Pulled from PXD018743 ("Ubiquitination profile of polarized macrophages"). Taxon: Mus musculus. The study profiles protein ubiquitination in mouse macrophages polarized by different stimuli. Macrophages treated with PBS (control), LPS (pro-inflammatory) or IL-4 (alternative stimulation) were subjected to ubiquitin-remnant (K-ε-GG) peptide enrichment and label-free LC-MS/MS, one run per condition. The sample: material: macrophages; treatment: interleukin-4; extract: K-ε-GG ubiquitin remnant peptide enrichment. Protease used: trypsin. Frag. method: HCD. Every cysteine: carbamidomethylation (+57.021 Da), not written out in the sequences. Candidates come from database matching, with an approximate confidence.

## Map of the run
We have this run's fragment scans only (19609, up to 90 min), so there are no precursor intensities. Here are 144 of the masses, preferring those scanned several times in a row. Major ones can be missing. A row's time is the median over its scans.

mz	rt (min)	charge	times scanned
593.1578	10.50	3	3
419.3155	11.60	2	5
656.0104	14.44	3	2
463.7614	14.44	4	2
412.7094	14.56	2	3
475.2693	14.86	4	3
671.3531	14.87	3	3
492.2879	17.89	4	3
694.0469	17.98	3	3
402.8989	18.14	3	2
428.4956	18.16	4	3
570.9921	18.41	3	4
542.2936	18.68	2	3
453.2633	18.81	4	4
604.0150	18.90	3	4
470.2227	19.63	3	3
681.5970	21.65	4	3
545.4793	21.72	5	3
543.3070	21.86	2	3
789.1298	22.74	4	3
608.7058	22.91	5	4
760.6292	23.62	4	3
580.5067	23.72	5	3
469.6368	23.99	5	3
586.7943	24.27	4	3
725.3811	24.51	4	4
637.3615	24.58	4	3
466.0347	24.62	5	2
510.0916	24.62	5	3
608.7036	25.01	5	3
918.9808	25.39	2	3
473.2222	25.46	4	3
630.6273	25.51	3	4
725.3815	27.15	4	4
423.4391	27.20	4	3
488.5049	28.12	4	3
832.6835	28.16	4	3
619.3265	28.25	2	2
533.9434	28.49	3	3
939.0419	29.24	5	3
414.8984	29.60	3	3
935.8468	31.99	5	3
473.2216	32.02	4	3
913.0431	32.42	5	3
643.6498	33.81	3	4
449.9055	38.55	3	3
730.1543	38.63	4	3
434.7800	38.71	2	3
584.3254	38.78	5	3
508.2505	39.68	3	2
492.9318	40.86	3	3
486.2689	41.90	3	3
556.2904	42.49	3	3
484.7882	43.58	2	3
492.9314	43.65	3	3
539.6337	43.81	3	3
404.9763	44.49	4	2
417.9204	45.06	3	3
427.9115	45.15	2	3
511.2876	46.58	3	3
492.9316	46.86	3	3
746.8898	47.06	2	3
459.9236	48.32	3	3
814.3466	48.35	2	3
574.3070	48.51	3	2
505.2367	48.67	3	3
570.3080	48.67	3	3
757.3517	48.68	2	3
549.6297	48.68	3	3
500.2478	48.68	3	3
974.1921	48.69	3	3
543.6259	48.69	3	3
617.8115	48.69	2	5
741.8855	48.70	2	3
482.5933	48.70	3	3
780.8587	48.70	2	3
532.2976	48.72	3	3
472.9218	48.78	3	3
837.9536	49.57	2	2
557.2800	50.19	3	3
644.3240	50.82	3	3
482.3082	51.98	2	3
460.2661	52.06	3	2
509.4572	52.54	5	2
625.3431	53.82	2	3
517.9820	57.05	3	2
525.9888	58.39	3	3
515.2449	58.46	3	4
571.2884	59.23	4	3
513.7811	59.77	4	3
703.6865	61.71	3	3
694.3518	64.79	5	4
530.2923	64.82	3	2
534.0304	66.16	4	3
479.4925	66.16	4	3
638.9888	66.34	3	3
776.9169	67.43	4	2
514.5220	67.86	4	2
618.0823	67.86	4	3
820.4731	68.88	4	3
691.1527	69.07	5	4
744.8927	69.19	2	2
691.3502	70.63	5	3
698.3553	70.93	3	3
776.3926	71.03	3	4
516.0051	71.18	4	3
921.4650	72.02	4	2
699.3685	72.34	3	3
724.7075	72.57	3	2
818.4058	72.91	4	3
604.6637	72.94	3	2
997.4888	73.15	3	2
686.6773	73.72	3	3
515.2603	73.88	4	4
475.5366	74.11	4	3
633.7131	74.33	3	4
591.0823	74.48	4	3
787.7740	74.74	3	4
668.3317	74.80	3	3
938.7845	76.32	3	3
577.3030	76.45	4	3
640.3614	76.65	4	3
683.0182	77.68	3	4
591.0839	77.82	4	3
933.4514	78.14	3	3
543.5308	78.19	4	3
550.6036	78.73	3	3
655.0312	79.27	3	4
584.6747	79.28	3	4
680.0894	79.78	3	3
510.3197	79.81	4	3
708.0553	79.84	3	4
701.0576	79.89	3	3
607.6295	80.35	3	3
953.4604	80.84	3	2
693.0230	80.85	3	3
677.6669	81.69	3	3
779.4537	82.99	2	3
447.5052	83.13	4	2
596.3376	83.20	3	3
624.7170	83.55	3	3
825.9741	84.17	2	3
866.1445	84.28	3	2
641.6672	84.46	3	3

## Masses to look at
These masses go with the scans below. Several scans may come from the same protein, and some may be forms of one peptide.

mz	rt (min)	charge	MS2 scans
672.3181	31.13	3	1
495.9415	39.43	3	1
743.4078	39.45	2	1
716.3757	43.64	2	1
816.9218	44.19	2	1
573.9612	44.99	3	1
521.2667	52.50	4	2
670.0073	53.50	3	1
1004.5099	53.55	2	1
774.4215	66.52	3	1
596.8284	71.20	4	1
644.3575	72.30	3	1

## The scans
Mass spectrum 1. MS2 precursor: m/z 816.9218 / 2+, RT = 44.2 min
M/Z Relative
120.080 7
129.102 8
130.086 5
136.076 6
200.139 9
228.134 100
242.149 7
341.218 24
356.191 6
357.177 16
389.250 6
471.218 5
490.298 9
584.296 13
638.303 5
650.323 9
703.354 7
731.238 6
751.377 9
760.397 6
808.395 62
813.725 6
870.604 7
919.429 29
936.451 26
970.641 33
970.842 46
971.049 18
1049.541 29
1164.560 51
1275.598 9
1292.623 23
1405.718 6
Putative IDs:
* INLQDLQGTCTK(+114.04)K	firm, 99%
Source protein: 3-hydroxy-3-methylglutaryl-coenzyme A reductase (Hmgcr, Q01237)
Peak annotations:
| m/z | ion |
|---|---|
| 389.25 | y2 |
| 490.30 | y3 |
| 650.32 | y4 |
| 751.38 | y5 |
| 808.40 | y6 |
| 936.45 | y7 |
| 1049.54 | y8 |
| 1164.56 | y9 |
| 1292.62 | y10 |
| 1405.72 | y11 |
| 703.35 | y11^2 |
| 228.13 | b2 |
| 341.22 | b3 |
| 584.30 | b5 |
| 129.10 | y1-H2O |
| 130.09 | y1-NH3 |
| 919.43 | y7-NH3 |
| 1275.60 | y10-NH3 |
| 638.30 | y10-NH3^2 |
| 200.14 | a2 |
| 242.15 | internal LQ |
| 356.19 | internal NLQ |
| 357.18 | internal LQD |
| 471.22 | internal NLQD |

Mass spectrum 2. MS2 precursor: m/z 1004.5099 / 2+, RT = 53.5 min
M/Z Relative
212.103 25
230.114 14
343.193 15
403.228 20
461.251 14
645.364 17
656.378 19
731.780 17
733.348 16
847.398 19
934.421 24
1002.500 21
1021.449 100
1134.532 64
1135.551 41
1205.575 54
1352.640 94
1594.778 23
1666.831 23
Putative IDs:
* ASALAK(+114.04)FALSSNSQDEVR	firm, 99%
Source protein: 3-hydroxy-3-methylglutaryl-coenzyme A reductase (Hmgcr, Q01237)
Peak annotations:
| m/z | ion |
|---|---|
| 403.23 | y3 |
| 733.35 | y6 |
| 847.40 | y7 |
| 934.42 | y8 |
| 1021.45 | y9 |
| 1134.53 | y10 |
| 1205.58 | y11 |
| 1352.64 | y12 |
| 1594.78 | y13 |
| 230.11 | b3 |
| 343.19 | b4 |
| 656.38 | b6 |
| 212.10 | b3-H2O |
| 461.25 | internal AK(+114.04)F |

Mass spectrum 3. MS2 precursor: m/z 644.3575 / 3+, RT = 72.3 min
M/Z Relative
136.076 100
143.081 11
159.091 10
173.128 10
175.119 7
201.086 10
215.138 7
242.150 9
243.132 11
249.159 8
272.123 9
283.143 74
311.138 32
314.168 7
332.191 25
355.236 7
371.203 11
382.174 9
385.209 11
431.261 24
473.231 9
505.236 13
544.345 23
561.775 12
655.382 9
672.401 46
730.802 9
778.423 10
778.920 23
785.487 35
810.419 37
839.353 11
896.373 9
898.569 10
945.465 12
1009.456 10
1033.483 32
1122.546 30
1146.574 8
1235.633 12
Putative IDs:
* GAK(+114.04)FLSDAEIIQLVNAK	good, 90%
Source protein: 3-hydroxy-3-methylglutaryl-coenzyme A reductase (Hmgcr, Q01237)
Peak annotations:
| m/z | ion |
|---|---|
| 332.19 | y3 |
| 431.26 | y4 |
| 544.35 | y5 |
| 672.40 | y6 |
| 785.49 | y7 |
| 898.57 | y8 |
| 371.20 | b3 |
| 1033.48 | b9 |
| 1146.57 | b10 |
| 655.38 | y6-NH3 |
| 314.17 | internal AEI |
| 355.24 | internal IIQ |

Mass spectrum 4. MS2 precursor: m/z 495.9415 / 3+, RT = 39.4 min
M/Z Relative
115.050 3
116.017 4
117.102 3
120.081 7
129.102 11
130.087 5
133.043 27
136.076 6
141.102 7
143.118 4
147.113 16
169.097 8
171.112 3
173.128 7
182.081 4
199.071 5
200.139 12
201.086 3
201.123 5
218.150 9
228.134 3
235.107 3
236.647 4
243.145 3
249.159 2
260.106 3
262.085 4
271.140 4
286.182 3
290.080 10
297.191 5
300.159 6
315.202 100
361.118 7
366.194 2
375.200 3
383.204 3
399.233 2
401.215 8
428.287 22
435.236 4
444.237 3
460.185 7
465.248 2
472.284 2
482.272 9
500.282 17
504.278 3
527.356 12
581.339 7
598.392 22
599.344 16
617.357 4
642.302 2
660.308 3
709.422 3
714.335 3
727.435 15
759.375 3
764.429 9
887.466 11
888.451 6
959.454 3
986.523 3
Putative IDs:
* GK(+114.04)TVVCEAVIPAK	firm, 99%
Source protein: 3-hydroxy-3-methylglutaryl-coenzyme A reductase (Hmgcr, Q01237)
Peak annotations:
| m/z | ion |
|---|---|
| 147.11 | y1 |
| 218.15 | y2 |
| 315.20 | y3 |
| 428.29 | y4 |
| 527.36 | y5 |
| 598.39 | y6 |
| 727.44 | y7 |
| 887.47 | y8 |
| 444.24 | y8^2 |
| 401.22 | b3 |
| 500.28 | b4 |
| 759.38 | b6 |
| 959.45 | b8 |
| 129.10 | y1-H2O |
| 130.09 | y1-NH3 |
| 200.14 | y2-H2O |
| 201.12 | y2-NH3 |
| 297.19 | y3-H2O |
| 709.42 | y7-H2O |
| 435.24 | y8-H2O^2 |
| 383.20 | b3-H2O |
| 482.27 | b4-H2O |
| 581.34 | b5-H2O |
| 472.28 | a4 |
| 141.10 | internal PA-CO |
| 143.12 | internal AV-CO |
| 169.10 | internal PA |
| 171.11 | internal AV |
| 201.09 | internal EA |
| 260.11 | internal VC |
| 262.09 | internal CE-CO |
| 290.08 | internal CE |
| 361.12 | internal CEA |
| 460.19 | internal VCEA |
| 133.04 | imm C(cam) |

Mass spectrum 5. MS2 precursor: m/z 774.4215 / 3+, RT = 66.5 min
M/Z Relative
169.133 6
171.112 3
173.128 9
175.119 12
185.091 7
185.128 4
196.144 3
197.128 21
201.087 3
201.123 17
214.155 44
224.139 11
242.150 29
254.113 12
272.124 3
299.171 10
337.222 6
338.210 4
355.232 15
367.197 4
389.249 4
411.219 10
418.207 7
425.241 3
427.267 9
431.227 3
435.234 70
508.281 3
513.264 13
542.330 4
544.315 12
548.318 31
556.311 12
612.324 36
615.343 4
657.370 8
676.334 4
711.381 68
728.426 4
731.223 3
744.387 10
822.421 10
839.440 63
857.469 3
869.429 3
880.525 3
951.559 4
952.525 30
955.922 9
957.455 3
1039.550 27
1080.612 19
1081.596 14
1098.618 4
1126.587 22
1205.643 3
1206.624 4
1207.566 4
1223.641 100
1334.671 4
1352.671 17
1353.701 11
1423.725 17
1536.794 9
Putative IDs:
* QLLSTK(+114.04)LAEPSSLQYLPYR	firm, 99%
Source protein: 3-hydroxy-3-methylglutaryl-coenzyme A reductase (Hmgcr, Q01237)
Peak annotations:
| m/z | ion |
|---|---|
| 175.12 | y1 |
| 435.23 | y3 |
| 548.32 | y4 |
| 711.38 | y5 |
| 839.44 | y6 |
| 952.53 | y7 |
| 1039.55 | y8 |
| 1126.59 | y9 |
| 1223.64 | y10 |
| 612.32 | y10^2 |
| 1352.67 | y11 |
| 1423.73 | y12 |
| 1536.79 | y13 |
| 242.15 | b2 |
| 355.23 | b3 |
| 1098.62 | b9 |
| 418.21 | y3-NH3 |
| 1206.62 | y10-NH3 |
| 1334.67 | y11-H2O |
| 224.14 | b2-H2O |
| 337.22 | b3-H2O |
| 338.21 | b3-NH3 |
| 425.24 | b4-NH3 |
| 880.53 | b7-H2O |
| 951.56 | b8-H2O |
| 1080.61 | b9-H2O |
| 1081.60 | b9-NH3 |
| 214.16 | a2 |
| 173.13 | internal LS-CO |
| 185.09 | internal PS |
| 185.13 | internal LA |
| 201.09 | internal AE |
| 201.12 | internal LS |
| 254.11 | internal PSS-H2O |
| 272.12 | internal PSS |
| 427.27 | internal K(+114.04)LA |
| 431.23 | internal STK(+114.04) |
| 513.26 | internal PSSLQ |
| 556.31 | internal K(+114.04)LAE |
| 676.33 | internal PSSLQY |

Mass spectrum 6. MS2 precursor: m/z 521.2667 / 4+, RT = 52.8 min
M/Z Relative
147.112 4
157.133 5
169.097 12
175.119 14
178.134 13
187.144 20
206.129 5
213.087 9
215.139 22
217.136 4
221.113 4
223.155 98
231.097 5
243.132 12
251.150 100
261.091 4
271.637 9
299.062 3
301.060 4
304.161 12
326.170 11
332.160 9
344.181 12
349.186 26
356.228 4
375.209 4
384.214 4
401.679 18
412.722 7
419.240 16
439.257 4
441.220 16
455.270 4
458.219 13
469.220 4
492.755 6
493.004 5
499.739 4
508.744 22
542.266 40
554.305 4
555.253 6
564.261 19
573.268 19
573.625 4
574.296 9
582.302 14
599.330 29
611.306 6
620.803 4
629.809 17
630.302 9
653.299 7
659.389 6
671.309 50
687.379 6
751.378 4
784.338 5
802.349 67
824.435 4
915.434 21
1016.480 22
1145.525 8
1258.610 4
Putative IDs:
* HIPAYK(+114.04)LETLMETHER	firm, 99%
Source protein: 3-hydroxy-3-methylglutaryl-coenzyme A reductase (Hmgcr, Q01237)
Peak annotations:
| m/z | ion |
|---|---|
| 175.12 | y1 |
| 304.16 | y2 |
| 441.22 | y3 |
| 221.11 | y3^2 |
| 542.27 | y4 |
| 271.64 | y4^2 |
| 671.31 | y5 |
| 802.35 | y6 |
| 401.68 | y6^2 |
| 915.43 | y7 |
| 458.22 | y7^2 |
| 1016.48 | y8 |
| 508.74 | y8^2 |
| 1145.53 | y9 |
| 573.27 | y9^2 |
| 1258.61 | y10 |
| 629.81 | y10^2 |
| 611.31 | y14^3 |
| 251.15 | b2 |
| 419.24 | b4 |
| 582.30 | b5 |
| 824.44 | b6 |
| 412.72 | b6^2 |
| 653.30 | y5-H2O |
| 784.34 | y6-H2O |
| 499.74 | y8-H2O^2 |
| 564.26 | y9-H2O^2 |
| 620.80 | y10-H2O^2 |
| 223.16 | a2 |
| 554.31 | a5 |
| 169.10 | internal PA |
| 187.14 | internal TL-CO |
| 213.09 | internal ET-H2O |
| 215.14 | internal TL |
| 231.10 | internal ET |
| 243.13 | internal LE |
| 261.09 | internal ME |
| 326.17 | internal LET-H2O |
| 332.16 | internal PAY |
| 344.18 | internal LET |
| 356.23 | internal K(+114.04)L |
| 574.30 | internal PAYK(+114.04) |
| 687.38 | internal PAYK(+114.04)L |

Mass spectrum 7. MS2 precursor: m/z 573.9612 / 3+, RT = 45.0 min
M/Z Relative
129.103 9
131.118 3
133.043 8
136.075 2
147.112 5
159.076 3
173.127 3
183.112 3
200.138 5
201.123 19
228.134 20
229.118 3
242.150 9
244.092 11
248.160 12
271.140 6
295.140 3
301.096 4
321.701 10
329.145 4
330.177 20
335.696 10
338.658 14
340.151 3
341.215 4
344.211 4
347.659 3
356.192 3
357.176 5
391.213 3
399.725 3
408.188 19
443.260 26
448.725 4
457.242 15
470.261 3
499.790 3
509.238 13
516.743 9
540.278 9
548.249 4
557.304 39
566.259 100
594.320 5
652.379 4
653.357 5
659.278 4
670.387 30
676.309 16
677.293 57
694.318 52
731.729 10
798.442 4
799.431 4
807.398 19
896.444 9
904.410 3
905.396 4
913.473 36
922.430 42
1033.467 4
Putative IDs:
* SK(+114.04)INLQDLQGTCTK	firm, 99%
Source protein: 3-hydroxy-3-methylglutaryl-coenzyme A reductase (Hmgcr, Q01237)
Peak annotations:
| m/z | ion |
|---|---|
| 147.11 | y1 |
| 248.16 | y2 |
| 408.19 | y3 |
| 509.24 | y4 |
| 566.26 | y5 |
| 694.32 | y6 |
| 347.66 | y6^2 |
| 807.40 | y7 |
| 922.43 | y8 |
| 330.18 | b2 |
| 443.26 | b3 |
| 557.30 | b4 |
| 670.39 | b5 |
| 335.70 | b5^2 |
| 798.44 | b6 |
| 399.73 | b6^2 |
| 913.47 | b7 |
| 457.24 | b7^2 |
| 129.10 | y1-H2O |
| 548.25 | y5-H2O |
| 676.31 | y6-H2O |
| 677.29 | y6-NH3 |
| 338.66 | y6-H2O^2 |
| 904.41 | y8-H2O |
| 905.40 | y8-NH3 |
| 1033.47 | y9-NH3 |
| 516.74 | y9-H2O^2 |
| 540.28 | b4-NH3 |
| 652.38 | b5-H2O |
| 653.36 | b5-NH3 |
| 391.21 | b6-NH3^2 |
| 896.44 | b7-NH3 |
| 448.73 | b7-NH3^2 |
| 159.08 | internal GT |
| 200.14 | internal IN-CO |
| 201.12 | internal DL-CO |
| 228.13 | internal IN |
| 229.12 | internal DL |
| 242.15 | internal LQ |
| 244.09 | internal QD |
| 341.22 | internal INL |
| 356.19 | internal NLQ |
| 357.18 | internal LQD |
| 470.26 | internal LQDL |
| 133.04 | imm C(cam) |

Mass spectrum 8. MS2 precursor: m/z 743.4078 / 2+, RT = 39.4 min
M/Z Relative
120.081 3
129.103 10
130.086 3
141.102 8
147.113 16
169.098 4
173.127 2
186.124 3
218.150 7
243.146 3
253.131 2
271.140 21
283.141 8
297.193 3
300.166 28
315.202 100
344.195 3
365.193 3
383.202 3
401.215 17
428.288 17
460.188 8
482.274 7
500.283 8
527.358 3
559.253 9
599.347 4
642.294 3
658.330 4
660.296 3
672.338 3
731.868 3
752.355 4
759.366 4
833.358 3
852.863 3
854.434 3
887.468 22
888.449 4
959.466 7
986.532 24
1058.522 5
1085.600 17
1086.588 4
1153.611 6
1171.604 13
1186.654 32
The same neutral mass as scan 4, in a different charge state and at about the same time. The peaks in common include that scan's b4, b8, y1, y2, y3, y4, y5 and y8.
Putative IDs:
* GK(+114.04)TVVCEAVIPAK	firm, 99%
Source protein: 3-hydroxy-3-methylglutaryl-coenzyme A reductase (Hmgcr, Q01237)
Peak annotations:
| m/z | ion |
|---|---|
| 147.11 | y1 |
| 218.15 | y2 |
| 315.20 | y3 |
| 428.29 | y4 |
| 527.36 | y5 |
| 887.47 | y8 |
| 986.53 | y9 |
| 1085.60 | y10 |
| 1186.65 | y11 |
| 300.17 | b2 |
| 401.22 | b3 |
| 500.28 | b4 |
| 599.35 | b5 |
| 959.47 | b8 |
| 1058.52 | b9 |
| 1171.60 | b10 |
| 129.10 | y1-H2O |
| 130.09 | y1-NH3 |
| 297.19 | y3-H2O |
| 283.14 | b2-NH3 |
| 383.20 | b3-H2O |
| 482.27 | b4-H2O |
| 1153.61 | b10-H2O |
| 141.10 | internal PA-CO |
| 169.10 | internal PA |
| 344.20 | internal K(+114.04)T |
| 460.19 | internal VCEA |

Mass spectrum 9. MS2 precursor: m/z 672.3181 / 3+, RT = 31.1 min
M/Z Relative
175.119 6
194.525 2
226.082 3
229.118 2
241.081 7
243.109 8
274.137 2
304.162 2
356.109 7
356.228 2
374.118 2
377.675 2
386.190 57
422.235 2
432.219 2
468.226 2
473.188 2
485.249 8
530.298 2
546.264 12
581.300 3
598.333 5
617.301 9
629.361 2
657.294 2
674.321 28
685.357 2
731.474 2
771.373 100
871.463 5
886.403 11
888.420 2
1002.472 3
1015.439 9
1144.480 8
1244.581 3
Putative IDs:
* NQK(+114.04)LSSVEEDPGANQER	firm, 99%
Source protein: 3-hydroxy-3-methylglutaryl-coenzyme A reductase (Hmgcr, Q01237)
Peak annotations:
| m/z | ion |
|---|---|
| 175.12 | y1 |
| 304.16 | y2 |
| 432.22 | y3 |
| 546.26 | y4 |
| 617.30 | y5 |
| 674.32 | y6 |
| 771.37 | y7 |
| 386.19 | y7^2 |
| 886.40 | y8 |
| 1015.44 | y9 |
| 1144.48 | y10 |
| 243.11 | b2 |
| 485.25 | b3 |
| 598.33 | b4 |
| 685.36 | b5 |
| 871.46 | b7 |
| 1244.58 | b10 |
| 657.29 | y6-NH3 |
| 377.68 | y7-NH3^2 |
| 226.08 | b2-NH3 |
| 468.23 | b3-NH3 |
| 581.30 | b4-NH3 |
| 229.12 | internal VE |
| 274.14 | internal SSV |
| 356.11 | internal EED-H2O |
| 356.23 | internal K(+114.04)L |
| 374.12 | internal EED |
| 473.19 | internal VEED |

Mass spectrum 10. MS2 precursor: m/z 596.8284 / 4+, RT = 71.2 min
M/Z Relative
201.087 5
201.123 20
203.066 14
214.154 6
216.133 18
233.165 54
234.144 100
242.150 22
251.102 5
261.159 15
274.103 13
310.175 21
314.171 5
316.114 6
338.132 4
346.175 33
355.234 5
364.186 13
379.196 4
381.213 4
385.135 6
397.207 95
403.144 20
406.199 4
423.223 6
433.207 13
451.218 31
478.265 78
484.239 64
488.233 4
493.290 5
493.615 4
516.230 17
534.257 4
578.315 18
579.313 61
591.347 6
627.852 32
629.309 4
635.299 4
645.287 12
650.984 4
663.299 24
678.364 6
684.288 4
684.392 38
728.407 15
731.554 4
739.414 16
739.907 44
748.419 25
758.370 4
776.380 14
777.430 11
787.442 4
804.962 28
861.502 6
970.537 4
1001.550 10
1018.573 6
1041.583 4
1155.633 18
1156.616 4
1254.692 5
Putative IDs:
* FLSDAEIIQLVNAK(+114.04)HIPAYK	firm, 99%
Source protein: 3-hydroxy-3-methylglutaryl-coenzyme A reductase (Hmgcr, Q01237)
Peak annotations:
| m/z | ion |
|---|---|
| 310.18 | y2 |
| 381.21 | y3 |
| 478.27 | y4 |
| 591.35 | y5 |
| 728.41 | y6 |
| 970.54 | y7 |
| 1041.58 | y8 |
| 1155.63 | y9 |
| 578.32 | y9^2 |
| 1254.69 | y10 |
| 627.85 | y10^2 |
| 684.39 | y11^2 |
| 748.42 | y12^2 |
| 804.96 | y13^2 |
| 861.50 | y14^2 |
| 261.16 | b2 |
| 534.26 | b5 |
| 663.30 | b6 |
| 776.38 | b7 |
| 364.19 | y3-NH3 |
| 739.91 | y12-NH3^2 |
| 645.29 | b6-H2O |
| 758.37 | b7-H2O |
| 233.17 | a2 |
| 635.30 | a6 |
| 201.09 | internal AE |
| 201.12 | internal LS |
| 203.07 | internal SD |
| 214.15 | internal IQ-CO |
| 242.15 | internal IQ |
| 274.10 | internal SDA |
| 314.17 | internal AEI |
| 316.11 | internal DAE |
| 355.23 | internal IIQ |
| 403.14 | internal SDAE |
| 493.29 | internal K(+114.04)HI |

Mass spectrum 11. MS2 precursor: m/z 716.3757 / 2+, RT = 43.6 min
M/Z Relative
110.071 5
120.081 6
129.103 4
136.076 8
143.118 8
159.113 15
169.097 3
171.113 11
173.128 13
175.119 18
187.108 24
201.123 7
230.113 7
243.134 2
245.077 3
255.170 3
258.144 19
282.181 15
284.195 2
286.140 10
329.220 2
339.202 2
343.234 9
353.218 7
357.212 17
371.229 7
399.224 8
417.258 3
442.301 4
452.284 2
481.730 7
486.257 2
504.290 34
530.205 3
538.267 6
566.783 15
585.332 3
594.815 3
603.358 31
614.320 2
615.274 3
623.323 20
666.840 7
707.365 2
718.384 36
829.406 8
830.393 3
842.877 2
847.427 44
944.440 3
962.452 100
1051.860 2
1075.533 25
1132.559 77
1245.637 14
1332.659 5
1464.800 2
Putative IDs:
* VSLGLDEDVSK(+114.04)R	firm, 99%
Source protein: 3-hydroxy-3-methylglutaryl-coenzyme A reductase (Hmgcr, Q01237)
Peak annotations:
| m/z | ion |
|---|---|
| 175.12 | y1 |
| 417.26 | y2 |
| 504.29 | y3 |
| 603.36 | y4 |
| 718.38 | y5 |
| 847.43 | y6 |
| 962.45 | y7 |
| 481.73 | y7^2 |
| 1075.53 | y8 |
| 538.27 | y8^2 |
| 1132.56 | y9 |
| 566.78 | y9^2 |
| 1245.64 | y10 |
| 623.32 | y10^2 |
| 1332.66 | y11 |
| 666.84 | y11^2 |
| 187.11 | b2 |
| 357.21 | b4 |
| 830.39 | y6-NH3 |
| 944.44 | y7-H2O |
| 614.32 | y10-H2O^2 |
| 169.10 | b2-H2O |
| 282.18 | b3-H2O |
| 339.20 | b4-H2O |
| 452.28 | b5-H2O |
| 159.11 | a2 |
| 329.22 | a4 |
| 707.37 | p-H2O^2 |
| 143.12 | internal LG-CO |
| 171.11 | internal LG |
| 173.13 | internal SL-CO |
| 201.12 | internal SL |
| 245.08 | internal DE |
| 258.14 | internal SLG |
| 284.20 | internal LGL |
| 286.14 | internal GLD |
| 371.23 | internal SLGL |
| 399.22 | internal LGLD |

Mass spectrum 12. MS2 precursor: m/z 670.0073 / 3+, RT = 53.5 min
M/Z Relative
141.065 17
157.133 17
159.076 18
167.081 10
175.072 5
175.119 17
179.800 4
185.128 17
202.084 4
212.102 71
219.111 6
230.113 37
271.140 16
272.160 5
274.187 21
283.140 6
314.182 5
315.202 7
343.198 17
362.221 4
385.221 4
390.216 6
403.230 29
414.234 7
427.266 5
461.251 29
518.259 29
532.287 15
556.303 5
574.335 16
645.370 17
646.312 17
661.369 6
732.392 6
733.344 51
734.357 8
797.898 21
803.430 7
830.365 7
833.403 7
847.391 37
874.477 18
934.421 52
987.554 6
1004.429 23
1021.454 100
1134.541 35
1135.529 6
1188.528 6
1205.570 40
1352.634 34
The same neutral mass as scan 2, at another charge and at about the same time. Shared peaks include that scan's y3, y6, y7, y8, y9, y10, y11 and y12.
Putative IDs:
* ASALAK(+114.04)FALSSNSQDEVR	firm, 99%
Source protein: 3-hydroxy-3-methylglutaryl-coenzyme A reductase (Hmgcr, Q01237)
Peak annotations:
| m/z | ion |
|---|---|
| 175.12 | y1 |
| 274.19 | y2 |
| 403.23 | y3 |
| 518.26 | y4 |
| 646.31 | y5 |
| 733.34 | y6 |
| 847.39 | y7 |
| 934.42 | y8 |
| 1021.45 | y9 |
| 1134.54 | y10 |
| 1205.57 | y11 |
| 1352.63 | y12 |
| 797.90 | y13^2 |
| 833.40 | y14^2 |
| 159.08 | b2 |
| 230.11 | b3 |
| 343.20 | b4 |
| 414.23 | b5 |
| 803.43 | b7 |
| 874.48 | b8 |
| 987.55 | b9 |
| 385.22 | y3-H2O |
| 830.37 | y7-NH3 |
| 1004.43 | y9-NH3 |
| 1188.53 | y11-NH3 |
| 141.07 | b2-H2O |
| 212.10 | b3-H2O |
| 315.20 | a4 |
| 157.13 | internal AL-CO |
| 175.07 | internal SS |
| 185.13 | internal AL |
| 202.08 | internal SN |
| 219.11 | internal FA |
| 272.16 | internal SAL |
| 314.18 | internal AK(+114.04) |
| 362.22 | internal K(+114.04)F-CO |
| 390.22 | internal K(+114.04)F |
| 427.27 | internal LAK(+114.04) |
| 461.25 | internal AK(+114.04)F |
| 532.29 | internal AK(+114.04)FA |
| 574.34 | internal LAK(+114.04)F |

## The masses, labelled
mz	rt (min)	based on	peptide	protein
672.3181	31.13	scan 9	NQK(+114.04)LSSVEEDPGANQER	Hmgcr
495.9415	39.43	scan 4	GK(+114.04)TVVCEAVIPAK	Hmgcr
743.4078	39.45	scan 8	GK(+114.04)TVVCEAVIPAK	Hmgcr
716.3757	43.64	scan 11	VSLGLDEDVSK(+114.04)R	Hmgcr
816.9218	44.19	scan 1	INLQDLQGTCTK(+114.04)K	Hmgcr
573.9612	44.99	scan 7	SK(+114.04)INLQDLQGTCTK	Hmgcr
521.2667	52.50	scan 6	HIPAYK(+114.04)LETLMETHER	Hmgcr
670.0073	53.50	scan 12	ASALAK(+114.04)FALSSNSQDEVR	Hmgcr
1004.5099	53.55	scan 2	ASALAK(+114.04)FALSSNSQDEVR	Hmgcr
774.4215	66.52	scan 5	QLLSTK(+114.04)LAEPSSLQYLPYR	Hmgcr
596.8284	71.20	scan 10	FLSDAEIIQLVNAK(+114.04)HIPAYK	Hmgcr
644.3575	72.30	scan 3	GAK(+114.04)FLSDAEIIQLVNAK	Hmgcr

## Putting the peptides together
- Scans 1, 2, 3, 4, 5, 6, 7, 8, 9, 10, 11 and 12: 10 peptides of 3-hydroxy-3-methylglutaryl-coenzyme A reductase (Hmgcr, Q01237). These scans cover residues 137-154, 289-300, 379-395, 457-489, 496-514, 702-714 and 871-885 of its 887 residues.